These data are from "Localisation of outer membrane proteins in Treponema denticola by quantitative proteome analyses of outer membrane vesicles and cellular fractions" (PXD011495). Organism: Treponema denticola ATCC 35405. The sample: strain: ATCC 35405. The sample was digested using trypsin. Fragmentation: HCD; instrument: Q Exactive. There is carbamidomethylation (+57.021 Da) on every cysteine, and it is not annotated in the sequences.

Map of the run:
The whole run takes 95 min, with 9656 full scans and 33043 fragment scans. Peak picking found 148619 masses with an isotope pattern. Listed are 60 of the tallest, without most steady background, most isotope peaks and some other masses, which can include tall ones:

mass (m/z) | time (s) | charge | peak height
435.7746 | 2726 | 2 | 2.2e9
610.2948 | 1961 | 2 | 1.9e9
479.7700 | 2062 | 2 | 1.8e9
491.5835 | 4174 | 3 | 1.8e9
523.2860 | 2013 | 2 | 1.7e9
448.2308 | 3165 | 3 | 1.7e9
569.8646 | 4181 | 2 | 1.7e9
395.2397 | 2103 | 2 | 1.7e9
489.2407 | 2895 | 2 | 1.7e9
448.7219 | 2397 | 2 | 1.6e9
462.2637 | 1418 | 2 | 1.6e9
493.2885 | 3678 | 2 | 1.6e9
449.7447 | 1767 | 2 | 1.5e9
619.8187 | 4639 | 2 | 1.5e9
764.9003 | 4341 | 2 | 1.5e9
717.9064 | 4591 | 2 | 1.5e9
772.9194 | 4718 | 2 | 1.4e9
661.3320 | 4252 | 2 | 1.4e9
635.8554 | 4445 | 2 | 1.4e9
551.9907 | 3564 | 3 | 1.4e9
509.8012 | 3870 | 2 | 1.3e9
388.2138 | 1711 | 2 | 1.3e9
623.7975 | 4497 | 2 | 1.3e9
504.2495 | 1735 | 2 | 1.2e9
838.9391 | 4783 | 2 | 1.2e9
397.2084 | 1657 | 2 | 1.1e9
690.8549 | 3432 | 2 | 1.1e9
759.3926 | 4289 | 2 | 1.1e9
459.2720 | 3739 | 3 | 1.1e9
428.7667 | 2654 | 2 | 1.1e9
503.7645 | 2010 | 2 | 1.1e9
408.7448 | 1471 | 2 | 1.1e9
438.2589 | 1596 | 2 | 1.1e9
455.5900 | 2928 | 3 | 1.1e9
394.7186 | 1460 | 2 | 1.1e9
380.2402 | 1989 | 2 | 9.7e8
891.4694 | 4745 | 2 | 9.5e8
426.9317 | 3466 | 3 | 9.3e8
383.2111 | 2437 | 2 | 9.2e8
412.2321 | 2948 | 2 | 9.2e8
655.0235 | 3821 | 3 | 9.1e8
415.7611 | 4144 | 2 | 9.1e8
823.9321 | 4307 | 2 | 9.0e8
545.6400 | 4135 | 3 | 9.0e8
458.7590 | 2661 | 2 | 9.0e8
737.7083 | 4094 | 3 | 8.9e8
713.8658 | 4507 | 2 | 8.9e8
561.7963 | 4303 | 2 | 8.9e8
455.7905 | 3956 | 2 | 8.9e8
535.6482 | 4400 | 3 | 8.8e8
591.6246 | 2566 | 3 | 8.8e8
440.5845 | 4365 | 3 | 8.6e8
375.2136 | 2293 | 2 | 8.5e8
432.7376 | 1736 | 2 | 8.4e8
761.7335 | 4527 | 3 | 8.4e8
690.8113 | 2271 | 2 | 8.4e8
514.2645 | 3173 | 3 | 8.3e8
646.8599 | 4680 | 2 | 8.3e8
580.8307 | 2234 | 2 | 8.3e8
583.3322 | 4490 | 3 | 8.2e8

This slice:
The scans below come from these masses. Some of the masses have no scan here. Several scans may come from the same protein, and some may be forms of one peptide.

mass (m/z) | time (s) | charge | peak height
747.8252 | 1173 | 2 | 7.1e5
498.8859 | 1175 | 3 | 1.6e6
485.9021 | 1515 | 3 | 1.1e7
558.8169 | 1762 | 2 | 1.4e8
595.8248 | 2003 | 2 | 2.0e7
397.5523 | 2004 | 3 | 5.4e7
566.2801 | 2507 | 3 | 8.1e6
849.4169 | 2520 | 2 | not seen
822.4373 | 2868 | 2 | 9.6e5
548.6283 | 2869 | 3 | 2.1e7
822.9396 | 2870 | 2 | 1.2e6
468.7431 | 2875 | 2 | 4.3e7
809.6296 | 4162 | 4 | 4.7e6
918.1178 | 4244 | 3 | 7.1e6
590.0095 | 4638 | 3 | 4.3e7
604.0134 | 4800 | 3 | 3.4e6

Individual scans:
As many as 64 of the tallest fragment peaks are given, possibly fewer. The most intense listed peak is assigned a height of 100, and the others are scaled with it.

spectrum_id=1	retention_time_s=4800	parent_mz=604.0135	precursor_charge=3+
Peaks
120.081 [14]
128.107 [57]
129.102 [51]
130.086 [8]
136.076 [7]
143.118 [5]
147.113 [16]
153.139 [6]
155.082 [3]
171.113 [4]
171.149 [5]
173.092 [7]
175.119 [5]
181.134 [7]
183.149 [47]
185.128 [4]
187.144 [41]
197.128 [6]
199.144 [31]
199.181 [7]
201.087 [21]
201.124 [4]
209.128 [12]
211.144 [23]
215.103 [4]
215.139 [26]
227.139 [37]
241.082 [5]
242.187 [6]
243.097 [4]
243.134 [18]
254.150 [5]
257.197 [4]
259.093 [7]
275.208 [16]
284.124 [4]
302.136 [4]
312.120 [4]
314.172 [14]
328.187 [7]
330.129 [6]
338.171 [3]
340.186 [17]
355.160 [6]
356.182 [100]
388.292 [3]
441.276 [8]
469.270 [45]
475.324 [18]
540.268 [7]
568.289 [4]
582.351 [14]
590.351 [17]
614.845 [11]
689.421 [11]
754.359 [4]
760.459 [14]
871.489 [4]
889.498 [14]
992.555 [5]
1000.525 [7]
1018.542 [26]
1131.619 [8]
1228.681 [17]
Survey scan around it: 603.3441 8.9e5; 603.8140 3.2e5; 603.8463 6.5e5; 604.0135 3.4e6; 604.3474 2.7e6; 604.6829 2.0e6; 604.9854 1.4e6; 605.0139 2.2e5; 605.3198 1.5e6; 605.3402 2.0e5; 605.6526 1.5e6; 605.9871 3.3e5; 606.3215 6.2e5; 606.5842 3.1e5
Explained peaks: y(1)+ 147.11, y(2)+ 275.21, y(3)+ 388.29, y(4)+ 475.32, y(5)+ 590.35, y(6)+ 689.42, y(7)+ 760.46, y(8)+ 889.50, y(9)+ 1018.54, y(10)+ 1131.62, y(11)+ 1228.68, y(11)++ 614.85, b(2)+ 227.14, b(3)+ 356.18, b(4)+ 469.27, b(5)+ 582.35, y(1)-H2O+ 129.10, y(1)-NH3+ 130.09, y(2)-H2O+ 257.20, y(8)-H2O+ 871.49, y(9)-H2O+ 1000.53, b(2)-H2O+ 209.13, b(3)-H2O+ 338.17, a(1)+ 128.11, a(2)+ 199.14, a(3)+ 328.19, int AV-CO 143.12, int AV 171.11, int AE-CO 173.09, int IP-CO 183.15, int AE 201.09, int SL 201.12, int IP 211.14, int VD 215.10, int EI-CO 215.14, int EE-H2O 241.08, int LK 242.19, int EI 243.13, int EE 259.09, int VDS-H2O 284.12, int VDS 302.14, int EEA-H2O 312.12, int AEI 314.17, int EEA 330.13, int PIE 340.19, int PIEEA 540.27
Top candidate: [Acetyl]-LAEIIPIEEAVDSLKK
ID confidence: good, 85%
From: Pyruvate-ferredoxin oxidoreductase (TDE_2198, Q73KL9)

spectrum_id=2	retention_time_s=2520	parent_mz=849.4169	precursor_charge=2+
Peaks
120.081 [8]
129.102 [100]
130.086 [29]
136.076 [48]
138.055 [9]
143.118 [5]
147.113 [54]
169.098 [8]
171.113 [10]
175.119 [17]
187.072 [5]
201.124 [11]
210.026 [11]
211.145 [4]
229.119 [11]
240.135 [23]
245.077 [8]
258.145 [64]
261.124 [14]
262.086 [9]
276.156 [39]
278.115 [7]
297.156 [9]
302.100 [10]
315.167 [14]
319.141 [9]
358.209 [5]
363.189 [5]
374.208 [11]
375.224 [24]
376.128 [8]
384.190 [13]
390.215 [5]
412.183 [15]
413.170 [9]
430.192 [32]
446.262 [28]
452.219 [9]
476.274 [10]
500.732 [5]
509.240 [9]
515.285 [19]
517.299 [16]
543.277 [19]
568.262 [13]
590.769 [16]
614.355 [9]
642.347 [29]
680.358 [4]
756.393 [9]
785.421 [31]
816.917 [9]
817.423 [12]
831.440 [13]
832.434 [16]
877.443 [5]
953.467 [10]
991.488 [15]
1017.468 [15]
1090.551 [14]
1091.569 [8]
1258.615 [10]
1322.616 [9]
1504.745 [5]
Explained peaks: y(1)+ 147.11, y(2)+ 276.16, y(3)+ 375.22, y(4)+ 446.26, y(5)+ 517.30, y(6)+ 680.36, b(3)+ 315.17, b(4)+ 430.19, b(5)+ 543.28, b(6)+ 642.35, b(7)+ 756.39, b(8)++ 452.22, b(9)+ 1017.47, b(9)++ 509.24, b(10)++ 590.77, b(12)+ 1322.62, y(1)-H2O+ 129.10, y(1)-NH3+ 130.09, y(2)-H2O+ 258.15, y(8)-CH4SO+ 877.44, y(9)-CH4SO+ 991.49, y(10)-CH4SO+ 1090.55, b(2)-NH3+ 169.10, b(3)-H2O+ 297.16, b(4)-H2O+ 412.18, b(4)-NH3+ 413.17, b(9)-CH4SO+ 953.47, b(12)-CH4SO+ 1258.62, a(5)+ 515.29, a(6)+ 614.36, precursor-CH4SO++ 816.92, int AV-CO 143.12, int AV 171.11, int GE 187.07, int DI-CO 201.12, int DI 229.12, int ED 245.08, int NM[Oxidation] 262.09, int NY 278.12, int GED 302.10, int NM[Oxidation]N 376.13, imm Y 136.08, precursor-CH4SO++ iso1 817.42
Top candidate: KGEDIVNM[Oxidation]NYAAVEK via the M+1 peak
ID confidence: firm, 99%
From: Pyruvate-ferredoxin oxidoreductase (TDE_2198, Q73KL9)

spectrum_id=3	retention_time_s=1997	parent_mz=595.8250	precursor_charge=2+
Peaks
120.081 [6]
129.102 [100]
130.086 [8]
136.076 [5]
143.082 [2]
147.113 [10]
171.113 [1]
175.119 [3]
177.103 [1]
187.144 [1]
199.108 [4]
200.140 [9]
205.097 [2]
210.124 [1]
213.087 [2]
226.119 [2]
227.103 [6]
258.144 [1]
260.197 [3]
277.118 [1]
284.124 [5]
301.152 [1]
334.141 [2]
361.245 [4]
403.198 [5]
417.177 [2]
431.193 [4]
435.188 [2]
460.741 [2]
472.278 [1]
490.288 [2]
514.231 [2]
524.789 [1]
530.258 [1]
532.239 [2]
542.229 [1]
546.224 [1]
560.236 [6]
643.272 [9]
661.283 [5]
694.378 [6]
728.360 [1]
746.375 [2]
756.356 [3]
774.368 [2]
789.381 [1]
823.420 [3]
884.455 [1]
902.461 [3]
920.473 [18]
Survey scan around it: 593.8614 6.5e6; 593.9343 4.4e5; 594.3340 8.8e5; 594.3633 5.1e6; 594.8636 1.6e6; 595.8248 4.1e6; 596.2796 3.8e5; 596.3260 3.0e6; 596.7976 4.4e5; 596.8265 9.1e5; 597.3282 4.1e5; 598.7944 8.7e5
Explained peaks: y(1)+ 147.11, y(2)+ 260.20, y(3)+ 361.25, y(4)+ 490.29, y(6)+ 694.38, y(7)+ 823.42, y(8)+ 920.47, y(8)++ 460.74, y(9)++ 524.79, b(2)+ 143.08, y(1)-H2O+ 129.10, y(1)-NH3+ 130.09, y(4)-H2O+ 472.28, y(8)-H2O+ 902.46, int PEG 284.12, int EGF 334.14, int PEGF 431.19, int GFET 435.19, int PEGFE 560.24, int PEGFET 661.28, imm F 120.08
Top candidate: AAKPEGFETIK
ID confidence: firm, 99%
From: Pyruvate-ferredoxin oxidoreductase (TDE_2198, Q73KL9)

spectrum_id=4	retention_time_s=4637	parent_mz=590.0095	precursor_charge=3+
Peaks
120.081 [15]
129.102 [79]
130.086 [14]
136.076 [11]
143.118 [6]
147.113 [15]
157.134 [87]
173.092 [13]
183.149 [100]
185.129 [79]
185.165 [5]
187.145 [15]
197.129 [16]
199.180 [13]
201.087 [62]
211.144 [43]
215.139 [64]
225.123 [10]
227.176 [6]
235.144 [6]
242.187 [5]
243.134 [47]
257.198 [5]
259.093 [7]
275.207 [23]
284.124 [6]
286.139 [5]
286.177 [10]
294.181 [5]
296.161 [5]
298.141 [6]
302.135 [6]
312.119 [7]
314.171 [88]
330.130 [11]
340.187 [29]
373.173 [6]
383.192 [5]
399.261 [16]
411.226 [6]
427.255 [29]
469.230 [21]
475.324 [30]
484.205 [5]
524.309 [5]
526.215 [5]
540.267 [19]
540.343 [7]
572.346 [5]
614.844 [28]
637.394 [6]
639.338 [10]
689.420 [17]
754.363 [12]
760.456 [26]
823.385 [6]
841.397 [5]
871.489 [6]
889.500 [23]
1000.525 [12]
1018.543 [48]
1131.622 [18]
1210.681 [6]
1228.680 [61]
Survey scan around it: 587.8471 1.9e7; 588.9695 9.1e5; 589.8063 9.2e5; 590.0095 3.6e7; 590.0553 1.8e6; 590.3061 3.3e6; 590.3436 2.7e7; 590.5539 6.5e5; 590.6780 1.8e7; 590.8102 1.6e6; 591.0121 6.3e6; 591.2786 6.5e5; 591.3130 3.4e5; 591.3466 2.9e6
Against scan 1, the neutral mass is about 42.01 Da lighter. The peaks in common include scan 1's y(4)+, y(6)+, y(7)+, y(8)+, y(9)+, y(10)+, y(11)+ and y(11)++. Moved by the same mass: that scan's b(2)+ to 185.13, b(3)+ to 314.17, b(4)+ to 427.26, b(5)+ to 540.34.
Explained peaks: y(1)+ 147.11, y(2)+ 275.21, y(4)+ 475.32, y(6)+ 689.42, y(7)+ 760.46, y(8)+ 889.50, y(9)+ 1018.54, y(10)+ 1131.62, y(11)+ 1228.68, y(11)++ 614.84, b(2)+ 185.13, b(3)+ 314.17, b(4)+ 427.26, b(5)+ 540.34, b(6)+ 637.39, y(1)-H2O+ 129.10, y(1)-NH3+ 130.09, y(2)-H2O+ 257.20, y(5)-H2O+ 572.35, y(8)-H2O+ 871.49, y(9)-H2O+ 1000.53, b(3)-H2O+ 296.16, a(2)+ 157.13, a(3)+ 286.18, a(4)+ 399.26, int AE-CO 173.09, int IP-CO 183.15, int II-CO 199.18, int AE 201.09, int IP 211.14, int EI-CO 215.14, int EI-H2O 225.12, int II 227.18, int LK 242.19, int EI 243.13, int EE 259.09, int VDS-H2O 284.12, int AVD 286.14, int VDS 302.14, int EEA-H2O 312.12, int EEA 330.13, int PIE 340.19, int AVDS 373.17, int PIEE 469.23, int PIEEA 540.27, int PIEEAV 639.34
Top candidate: LAEIIPIEEAVDSLKK
ID confidence: firm, 99%
From: Pyruvate-ferredoxin oxidoreductase (TDE_2198, Q73KL9)

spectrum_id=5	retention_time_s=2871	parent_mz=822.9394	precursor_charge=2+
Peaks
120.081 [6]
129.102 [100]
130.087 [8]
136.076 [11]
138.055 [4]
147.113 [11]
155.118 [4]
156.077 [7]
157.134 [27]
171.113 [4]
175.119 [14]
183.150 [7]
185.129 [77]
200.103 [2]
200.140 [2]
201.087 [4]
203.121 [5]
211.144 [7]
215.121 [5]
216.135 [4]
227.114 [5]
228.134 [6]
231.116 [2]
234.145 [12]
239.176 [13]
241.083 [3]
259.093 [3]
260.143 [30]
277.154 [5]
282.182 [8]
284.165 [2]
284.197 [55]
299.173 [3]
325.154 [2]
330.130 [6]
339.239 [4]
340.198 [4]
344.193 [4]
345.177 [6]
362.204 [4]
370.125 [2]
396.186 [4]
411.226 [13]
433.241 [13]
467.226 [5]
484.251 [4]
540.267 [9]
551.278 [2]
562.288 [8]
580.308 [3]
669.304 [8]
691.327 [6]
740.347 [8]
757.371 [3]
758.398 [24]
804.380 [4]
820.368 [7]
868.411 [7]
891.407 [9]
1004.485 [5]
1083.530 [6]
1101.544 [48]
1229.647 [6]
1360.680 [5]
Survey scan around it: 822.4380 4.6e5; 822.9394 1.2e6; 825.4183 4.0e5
Explained peaks: y(1)+ 147.11, y(2)+ 234.15, y(3)+ 362.20, y(4)+ 433.24, y(5)+ 562.29, y(6)+ 691.33, y(7)+ 820.37, y(8)+ 891.41, y(9)+ 1004.49, y(10)+ 1101.54, y(10)++ 551.28, y(11)+ 1229.65, y(12)+ 1360.68, b(2)+ 185.13, b(3)+ 284.20, y(1)-H2O+ 129.10, y(1)-NH3+ 130.09, y(2)-H2O+ 216.14, y(3)-H2O+ 344.19, y(3)-NH3+ 345.18, y(10)-H2O+ 1083.53, a(2)+ 157.13, int PL-CO 183.15, int AQ 200.10, int AE 201.09, int VM-CO 203.12, int PL 211.14, int VM 231.12, int EE-H2O 241.08, int EE 259.09, int MK 260.14, int PLA 282.18, int AEE 330.13, int KPL 339.24, int PLAE 411.23, int PLAEE 540.27
Top candidate: ALVMKPLAEEEAQSK via the M+1 peak
ID confidence: firm, 99%
From: Pyruvate-ferredoxin oxidoreductase (TDE_2198, Q73KL9)

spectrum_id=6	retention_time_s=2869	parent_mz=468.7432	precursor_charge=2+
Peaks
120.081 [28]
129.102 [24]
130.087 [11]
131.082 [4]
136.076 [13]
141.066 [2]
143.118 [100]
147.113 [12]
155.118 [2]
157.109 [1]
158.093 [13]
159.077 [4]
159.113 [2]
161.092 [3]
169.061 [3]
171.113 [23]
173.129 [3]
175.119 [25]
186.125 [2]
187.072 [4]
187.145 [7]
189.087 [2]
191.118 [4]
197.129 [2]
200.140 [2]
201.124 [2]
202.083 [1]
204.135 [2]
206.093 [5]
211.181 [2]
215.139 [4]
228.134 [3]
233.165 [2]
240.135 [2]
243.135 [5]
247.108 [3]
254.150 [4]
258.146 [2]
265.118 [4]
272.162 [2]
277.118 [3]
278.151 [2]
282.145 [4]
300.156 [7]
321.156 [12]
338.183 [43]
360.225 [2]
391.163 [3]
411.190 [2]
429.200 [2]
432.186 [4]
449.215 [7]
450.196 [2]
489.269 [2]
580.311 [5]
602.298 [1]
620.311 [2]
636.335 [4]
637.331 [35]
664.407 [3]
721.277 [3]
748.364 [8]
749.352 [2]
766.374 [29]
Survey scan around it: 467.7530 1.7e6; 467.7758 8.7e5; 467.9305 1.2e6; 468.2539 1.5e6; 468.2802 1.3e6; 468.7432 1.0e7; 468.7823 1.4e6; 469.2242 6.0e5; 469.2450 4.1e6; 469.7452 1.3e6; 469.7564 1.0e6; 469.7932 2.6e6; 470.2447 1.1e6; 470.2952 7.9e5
Explained peaks: y(1)+ 175.12, y(2)+ 338.18, y(4)+ 580.31, y(5)+ 637.33, y(6)+ 766.37, b(2)+ 171.11, b(3)+ 300.16, y(1)-H2O+ 157.11, y(1)-NH3+ 158.09, y(2)-NH3+ 321.16, y(3)-H2O+ 449.22, y(3)-NH3+ 450.20, y(6)-H2O+ 748.36, y(6)-NH3+ 749.35, b(3)-H2O+ 282.15, a(2)+ 143.12, a(3)+ 272.16, int EG-CO 159.08, int EG-H2O 169.06, int EG 187.07, int LE-CO 215.14, int LE 243.14, int EGLE 429.20, imm Y 136.08
Top candidate: GLEGLEYR
ID confidence: firm, 99%
From: Pyruvate-ferredoxin oxidoreductase (TDE_2198, Q73KL9)

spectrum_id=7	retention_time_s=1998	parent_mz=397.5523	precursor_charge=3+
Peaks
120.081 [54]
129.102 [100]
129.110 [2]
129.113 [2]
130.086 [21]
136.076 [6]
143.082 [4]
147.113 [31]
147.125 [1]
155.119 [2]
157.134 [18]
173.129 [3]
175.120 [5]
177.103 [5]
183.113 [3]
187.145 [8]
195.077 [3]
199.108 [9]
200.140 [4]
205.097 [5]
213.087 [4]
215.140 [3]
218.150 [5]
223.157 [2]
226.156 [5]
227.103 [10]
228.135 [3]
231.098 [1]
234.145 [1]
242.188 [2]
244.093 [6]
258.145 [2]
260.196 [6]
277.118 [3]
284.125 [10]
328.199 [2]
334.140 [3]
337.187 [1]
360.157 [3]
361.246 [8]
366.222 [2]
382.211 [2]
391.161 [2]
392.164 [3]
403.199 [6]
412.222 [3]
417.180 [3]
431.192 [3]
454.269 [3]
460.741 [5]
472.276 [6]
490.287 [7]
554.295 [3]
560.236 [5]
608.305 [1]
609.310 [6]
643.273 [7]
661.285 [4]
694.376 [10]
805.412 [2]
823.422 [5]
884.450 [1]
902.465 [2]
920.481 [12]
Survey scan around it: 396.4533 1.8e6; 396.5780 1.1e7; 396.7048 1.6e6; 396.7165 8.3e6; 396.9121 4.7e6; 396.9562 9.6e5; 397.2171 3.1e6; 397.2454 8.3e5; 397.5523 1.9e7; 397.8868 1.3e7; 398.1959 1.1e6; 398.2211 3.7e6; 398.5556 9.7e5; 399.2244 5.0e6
Same neutral mass as scan 3, in a different charge state and at about the same time. The peaks in common include scan 3's y(1)+, y(2)+, y(3)+, y(4)+, y(6)+, y(7)+, y(8)+ and y(8)++.
Explained peaks: y(1)+ 147.11, y(2)+ 260.20, y(3)+ 361.25, y(4)+ 490.29, y(6)+ 694.38, y(7)+ 823.42, y(8)+ 920.48, y(8)++ 460.74, b(2)+ 143.08, b(6)+ 554.30, y(1)-H2O+ 129.10, y(1)-NH3+ 130.09, y(2)-H2O+ 242.19, y(4)-H2O+ 472.28, y(7)-H2O+ 805.41, y(8)-H2O+ 902.47, int PEG 284.13, int EGF 334.14, int KPEG 412.22, int PEGF 431.19, int PEGFE 560.24, int PEGFET 661.29, imm F 120.08
Top candidate: AAKPEGFETIK
ID confidence: firm, 99%
From: Pyruvate-ferredoxin oxidoreductase (TDE_2198, Q73KL9)

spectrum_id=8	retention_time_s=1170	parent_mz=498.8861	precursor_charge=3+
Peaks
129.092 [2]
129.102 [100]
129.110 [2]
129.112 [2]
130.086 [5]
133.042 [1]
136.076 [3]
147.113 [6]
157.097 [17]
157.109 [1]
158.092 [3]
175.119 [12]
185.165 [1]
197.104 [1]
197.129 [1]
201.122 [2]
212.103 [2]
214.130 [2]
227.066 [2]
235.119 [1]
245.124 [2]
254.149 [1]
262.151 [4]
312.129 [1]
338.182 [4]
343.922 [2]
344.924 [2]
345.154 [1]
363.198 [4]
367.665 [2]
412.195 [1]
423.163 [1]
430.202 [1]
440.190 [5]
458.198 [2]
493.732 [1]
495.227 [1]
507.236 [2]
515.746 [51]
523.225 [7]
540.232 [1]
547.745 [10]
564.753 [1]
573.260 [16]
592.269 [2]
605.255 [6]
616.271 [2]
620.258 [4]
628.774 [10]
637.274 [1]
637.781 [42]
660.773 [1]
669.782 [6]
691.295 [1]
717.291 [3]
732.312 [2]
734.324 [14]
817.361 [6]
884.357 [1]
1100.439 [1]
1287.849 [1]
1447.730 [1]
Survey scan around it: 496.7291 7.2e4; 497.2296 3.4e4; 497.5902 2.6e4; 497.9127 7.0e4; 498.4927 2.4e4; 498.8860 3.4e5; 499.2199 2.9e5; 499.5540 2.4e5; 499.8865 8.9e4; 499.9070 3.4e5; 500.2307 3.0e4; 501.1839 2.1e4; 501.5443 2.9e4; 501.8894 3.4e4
Explained peaks: y(1)+ 175.12, y(2)+ 262.15, y(3)+ 363.20, y(4)+ 523.23, y(5)+ 637.27, y(6)+ 734.32, y(6)++ 367.67, y(9)++ 547.75, y(10)++ 605.26, y(11)++ 669.78, b(2)+ 157.10, b(12)++ 660.77, y(1)-H2O+ 157.11, y(1)-NH3+ 158.09, y(2)-NH3+ 245.12, y(5)-NH3+ 620.26, y(6)-NH3+ 717.29, y(7)-CH4SO+ 817.36, y(9)-CH4SO++ 515.75, y(10)-CH4SO++ 573.26, y(11)-CH4SO++ 637.78, a(2)+ 129.10, int PN 212.10, int GR 214.13, int EDGR 458.20, imm R 129.11, imm C(cam) 133.04
Top candidate: GVEDGRM[Oxidation]PNCTSR
ID confidence: firm, 99%
From: Pyruvate-ferredoxin oxidoreductase (TDE_2198, Q73KL9)

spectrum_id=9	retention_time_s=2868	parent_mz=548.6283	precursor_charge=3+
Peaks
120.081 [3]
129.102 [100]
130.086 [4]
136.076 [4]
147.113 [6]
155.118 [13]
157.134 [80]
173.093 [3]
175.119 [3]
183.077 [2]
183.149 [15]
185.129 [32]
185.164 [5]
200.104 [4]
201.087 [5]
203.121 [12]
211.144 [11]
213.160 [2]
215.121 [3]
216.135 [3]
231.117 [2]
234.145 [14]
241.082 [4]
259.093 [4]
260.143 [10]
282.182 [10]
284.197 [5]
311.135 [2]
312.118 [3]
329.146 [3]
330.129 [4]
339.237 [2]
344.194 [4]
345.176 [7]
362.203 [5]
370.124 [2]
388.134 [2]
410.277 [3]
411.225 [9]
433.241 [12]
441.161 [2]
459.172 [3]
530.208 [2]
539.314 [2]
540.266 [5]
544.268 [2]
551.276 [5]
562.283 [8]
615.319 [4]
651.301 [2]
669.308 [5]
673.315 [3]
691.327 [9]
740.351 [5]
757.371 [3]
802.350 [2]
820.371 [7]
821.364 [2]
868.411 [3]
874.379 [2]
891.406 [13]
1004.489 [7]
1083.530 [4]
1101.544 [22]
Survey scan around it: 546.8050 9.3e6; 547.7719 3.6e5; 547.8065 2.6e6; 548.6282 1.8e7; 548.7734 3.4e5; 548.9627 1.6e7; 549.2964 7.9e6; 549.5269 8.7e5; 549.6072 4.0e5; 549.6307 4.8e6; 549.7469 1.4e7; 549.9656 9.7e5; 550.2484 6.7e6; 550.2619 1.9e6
Explained peaks: y(1)+ 147.11, y(2)+ 234.15, y(3)+ 362.20, y(4)+ 433.24, y(5)+ 562.28, y(6)+ 691.33, y(7)+ 820.37, y(8)+ 891.41, y(9)+ 1004.49, y(10)+ 1101.54, y(10)++ 551.28, y(11)++ 615.32, b(2)+ 185.13, b(3)+ 284.20, y(1)-H2O+ 129.10, y(1)-NH3+ 130.09, y(2)-H2O+ 216.14, y(3)-H2O+ 344.19, y(3)-NH3+ 345.18, y(3)-NH3++ 173.09, y(5)-H2O+ 544.27, y(6)-H2O+ 673.32, y(8)-NH3+ 874.38, y(10)-H2O+ 1083.53, a(2)+ 157.13, int AE-H2O 183.08, int PL-CO 183.15, int LV-CO 185.16, int AQ 200.10, int AE 201.09, int VM-CO 203.12, int PL 211.14, int LV 213.16, int VM 231.12, int EE-H2O 241.08, int EE 259.09, int MK 260.14, int PLA 282.18, int EAQ-H2O 311.14, int AEE-H2O 312.12, int EAQ 329.15, int AEE 330.13, int KPL 339.24, int EEE-H2O 370.12, int EEE 388.13, int KPLA 410.28, int PLAE 411.23, int AEEE 459.17, int PLAEE 540.27, int PLAEEE 669.31
Top candidate: ALVMKPLAEEEAQSK
ID confidence: firm, 99%
From: Pyruvate-ferredoxin oxidoreductase (TDE_2198, Q73KL9)

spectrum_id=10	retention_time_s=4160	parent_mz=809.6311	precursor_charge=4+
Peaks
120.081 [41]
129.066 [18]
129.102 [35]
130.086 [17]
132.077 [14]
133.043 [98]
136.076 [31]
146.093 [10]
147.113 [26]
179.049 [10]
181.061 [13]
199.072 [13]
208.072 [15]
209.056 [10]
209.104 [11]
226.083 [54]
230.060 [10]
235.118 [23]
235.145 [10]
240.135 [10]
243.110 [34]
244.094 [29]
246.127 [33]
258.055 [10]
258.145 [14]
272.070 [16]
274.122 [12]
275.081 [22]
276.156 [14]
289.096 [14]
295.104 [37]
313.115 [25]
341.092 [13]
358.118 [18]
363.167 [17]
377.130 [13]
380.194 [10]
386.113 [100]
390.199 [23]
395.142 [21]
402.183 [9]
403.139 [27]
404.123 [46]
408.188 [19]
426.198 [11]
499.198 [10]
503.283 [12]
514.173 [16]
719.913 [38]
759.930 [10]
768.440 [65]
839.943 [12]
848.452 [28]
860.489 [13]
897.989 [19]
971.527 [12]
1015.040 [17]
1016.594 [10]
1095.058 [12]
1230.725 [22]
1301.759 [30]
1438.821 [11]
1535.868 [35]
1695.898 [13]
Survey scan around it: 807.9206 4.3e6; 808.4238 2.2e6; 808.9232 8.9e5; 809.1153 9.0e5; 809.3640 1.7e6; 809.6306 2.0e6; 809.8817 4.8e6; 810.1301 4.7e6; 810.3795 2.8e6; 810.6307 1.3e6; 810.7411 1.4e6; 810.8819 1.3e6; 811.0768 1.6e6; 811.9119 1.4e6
Explained peaks: y(1)+ 147.11, y(2)+ 276.16, y(3)+ 390.20, y(4)+ 503.28, y(7)+ 860.49, y(8)+ 1016.59, y(10)+ 1230.73, y(11)+ 1301.76, y(12)+ 1438.82, y(12)++ 719.91, y(13)+ 1535.87, y(13)++ 768.44, y(14)+ 1695.90, y(14)++ 848.45, y(15)++ 897.99, y(16)++ 971.53, y(17)++ 1015.04, y(18)++ 1095.06, b(2)+ 244.09, b(3)+ 404.12, y(1)-H2O+ 129.10, y(1)-NH3+ 130.09, y(2)-H2O+ 258.15, y(13)-NH3++ 759.93, y(14)-NH3++ 839.94, b(2)-H2O+ 226.08, b(3)-H2O+ 386.11, b(4)-H2O+ 499.20, int HA 209.10, int PH 235.12, int NQ 243.11, int CI-CO 246.13, int CI 274.12, int NC 275.08, int QC 289.10, int CSF-H2O 377.13, int CSF 395.14, int CIQ 402.18, int QCN 403.14, imm F 120.08, imm C(cam) 133.04
Top candidate: ENCIQCNQCSFVCPHATIRPFLLNEK
ID confidence: firm, 99%
From: Pyruvate-ferredoxin oxidoreductase (TDE_2198, Q73KL9)

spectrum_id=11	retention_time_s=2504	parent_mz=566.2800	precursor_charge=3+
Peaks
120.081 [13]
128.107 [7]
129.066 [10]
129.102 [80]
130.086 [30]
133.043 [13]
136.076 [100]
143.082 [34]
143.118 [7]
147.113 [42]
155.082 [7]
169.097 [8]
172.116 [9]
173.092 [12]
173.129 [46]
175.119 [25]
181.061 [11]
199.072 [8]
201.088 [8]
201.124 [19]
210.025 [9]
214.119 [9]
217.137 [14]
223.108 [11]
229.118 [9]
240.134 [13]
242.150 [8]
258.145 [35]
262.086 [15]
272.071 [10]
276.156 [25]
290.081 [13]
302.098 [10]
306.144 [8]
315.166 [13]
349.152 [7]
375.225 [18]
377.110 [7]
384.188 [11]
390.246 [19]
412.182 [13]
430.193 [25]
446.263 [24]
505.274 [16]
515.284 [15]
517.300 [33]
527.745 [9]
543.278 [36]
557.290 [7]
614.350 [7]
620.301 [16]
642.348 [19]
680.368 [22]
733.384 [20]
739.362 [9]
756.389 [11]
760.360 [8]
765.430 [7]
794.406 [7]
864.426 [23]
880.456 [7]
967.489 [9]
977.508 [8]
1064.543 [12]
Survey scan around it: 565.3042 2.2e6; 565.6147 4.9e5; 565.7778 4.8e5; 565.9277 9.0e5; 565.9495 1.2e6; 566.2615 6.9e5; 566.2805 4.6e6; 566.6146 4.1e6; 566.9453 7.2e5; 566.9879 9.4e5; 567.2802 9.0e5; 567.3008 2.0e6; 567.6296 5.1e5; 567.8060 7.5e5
Explained peaks: y(1)+ 147.11, y(2)+ 276.16, y(3)+ 375.23, y(4)+ 446.26, y(5)+ 517.30, y(6)+ 680.37, y(7)+ 794.41, b(3)+ 315.17, b(4)+ 430.19, b(5)+ 543.28, b(6)+ 642.35, b(7)+ 756.39, y(1)-H2O+ 129.10, y(1)-NH3+ 130.09, y(2)-H2O+ 258.15, b(2)-NH3+ 169.10, b(4)-H2O+ 412.18, b(7)-NH3+ 739.36, a(5)+ 515.28, a(6)+ 614.35, int AA 143.08, int DI-CO 201.12, int VN 214.12, int DI 229.12, int AAV 242.15, int NM[Oxidation] 262.09, int GED 302.10, int YAA 306.14, int NYA 349.15, imm Y 136.08
Top candidate: KGEDIVNM[Oxidation]NYAAVEK
ID confidence: firm, 99%
From: Pyruvate-ferredoxin oxidoreductase (TDE_2198, Q73KL9)

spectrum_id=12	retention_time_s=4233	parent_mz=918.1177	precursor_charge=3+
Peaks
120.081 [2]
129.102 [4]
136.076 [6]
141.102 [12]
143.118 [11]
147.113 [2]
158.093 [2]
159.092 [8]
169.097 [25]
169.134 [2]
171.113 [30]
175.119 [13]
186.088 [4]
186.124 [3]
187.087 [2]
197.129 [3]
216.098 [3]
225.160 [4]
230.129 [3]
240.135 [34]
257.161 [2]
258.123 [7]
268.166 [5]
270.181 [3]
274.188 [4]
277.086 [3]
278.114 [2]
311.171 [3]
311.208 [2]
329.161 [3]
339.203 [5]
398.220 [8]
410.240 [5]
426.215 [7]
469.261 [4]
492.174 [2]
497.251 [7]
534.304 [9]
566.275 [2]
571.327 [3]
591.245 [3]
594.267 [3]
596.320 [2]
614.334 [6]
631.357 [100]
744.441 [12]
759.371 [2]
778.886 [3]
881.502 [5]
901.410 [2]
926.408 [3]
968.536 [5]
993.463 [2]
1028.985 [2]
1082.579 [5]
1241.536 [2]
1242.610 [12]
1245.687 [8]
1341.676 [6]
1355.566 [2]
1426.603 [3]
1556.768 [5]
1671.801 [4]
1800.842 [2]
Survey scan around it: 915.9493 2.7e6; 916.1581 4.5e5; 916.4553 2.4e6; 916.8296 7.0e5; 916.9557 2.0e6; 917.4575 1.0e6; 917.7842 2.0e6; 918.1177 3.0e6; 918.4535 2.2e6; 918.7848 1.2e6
Explained peaks: y(1)+ 175.12, y(2)+ 274.19, y(4)+ 534.30, y(5)+ 631.36, y(6)+ 744.44, y(7)+ 881.50, y(8)+ 968.54, y(9)+ 1082.58, y(10)+ 1242.61, y(11)+ 1341.68, y(13)+ 1556.77, y(13)++ 778.89, y(14)+ 1671.80, y(15)+ 1800.84, y(17)++ 993.46, y(18)++ 1028.99, b(2)+ 171.11, b(3)+ 270.18, y(1)-NH3+ 158.09, y(2)-NH3+ 257.16, y(5)-NH3+ 614.33, a(2)+ 143.12, int PA-CO 141.10, int PA 169.10, int VP-CO 169.13, int AN 186.09, int VP 197.13, int SQ 216.10, int AW-CO 230.13, int PAA 240.14, int AW 258.12, int AVP 268.17, int AAW 329.16, int AVPA 339.20, int PAAW 426.22, int PAAWA 497.25, imm Y 136.08, imm W 159.09
Top candidate: VAVPAAWANAEDSQVCNSHLPPYVR via the M+1 peak
ID confidence: firm, 99%
From: Pyruvate-ferredoxin oxidoreductase (TDE_2198, Q73KL9)

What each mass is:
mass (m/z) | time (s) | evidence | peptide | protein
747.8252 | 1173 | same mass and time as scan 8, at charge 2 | GVEDGRM[Oxidation]PNCTSR | Pyruvate-ferredoxin oxidoreductase (Q73KL9)
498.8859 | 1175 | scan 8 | GVEDGRM[Oxidation]PNCTSR | Pyruvate-ferredoxin oxidoreductase (Q73KL9)
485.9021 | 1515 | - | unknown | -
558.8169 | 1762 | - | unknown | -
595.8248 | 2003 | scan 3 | AAKPEGFETIK | Pyruvate-ferredoxin oxidoreductase (Q73KL9)
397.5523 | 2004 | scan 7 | AAKPEGFETIK | Pyruvate-ferredoxin oxidoreductase (Q73KL9)
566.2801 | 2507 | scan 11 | KGEDIVNM[Oxidation]NYAAVEK | Pyruvate-ferredoxin oxidoreductase (Q73KL9)
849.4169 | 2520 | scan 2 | KGEDIVNM[Oxidation]NYAAVEK via the M+1 peak | Pyruvate-ferredoxin oxidoreductase (Q73KL9)
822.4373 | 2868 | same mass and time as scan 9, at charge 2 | ALVMKPLAEEEAQSK | Pyruvate-ferredoxin oxidoreductase (Q73KL9)
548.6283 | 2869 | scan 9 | ALVMKPLAEEEAQSK | Pyruvate-ferredoxin oxidoreductase (Q73KL9)
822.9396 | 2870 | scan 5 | ALVMKPLAEEEAQSK via the M+1 peak | Pyruvate-ferredoxin oxidoreductase (Q73KL9)
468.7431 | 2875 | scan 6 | GLEGLEYR | Pyruvate-ferredoxin oxidoreductase (Q73KL9)
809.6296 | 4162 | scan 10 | ENCIQCNQCSFVCPHATIRPFLLNEK | Pyruvate-ferredoxin oxidoreductase (Q73KL9)
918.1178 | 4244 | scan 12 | VAVPAAWANAEDSQVCNSHLPPYVR via the M+1 peak | Pyruvate-ferredoxin oxidoreductase (Q73KL9)
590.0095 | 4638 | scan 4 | LAEIIPIEEAVDSLKK | Pyruvate-ferredoxin oxidoreductase (Q73KL9)
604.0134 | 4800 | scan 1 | [Acetyl]-LAEIIPIEEAVDSLKK | Pyruvate-ferredoxin oxidoreductase (Q73KL9)

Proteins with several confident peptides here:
- Scans 1, 2, 3, 4, 5, 6, 7, 8, 9, 10, 11 and 12: 8 peptides of Pyruvate-ferredoxin oxidoreductase (TDE_2198, Q73KL9). These scans cover residues 568-583, 592-606, 614-638, 659-671, 687-712, 715-725, 730-737 and 761-775 of its 1201 residues.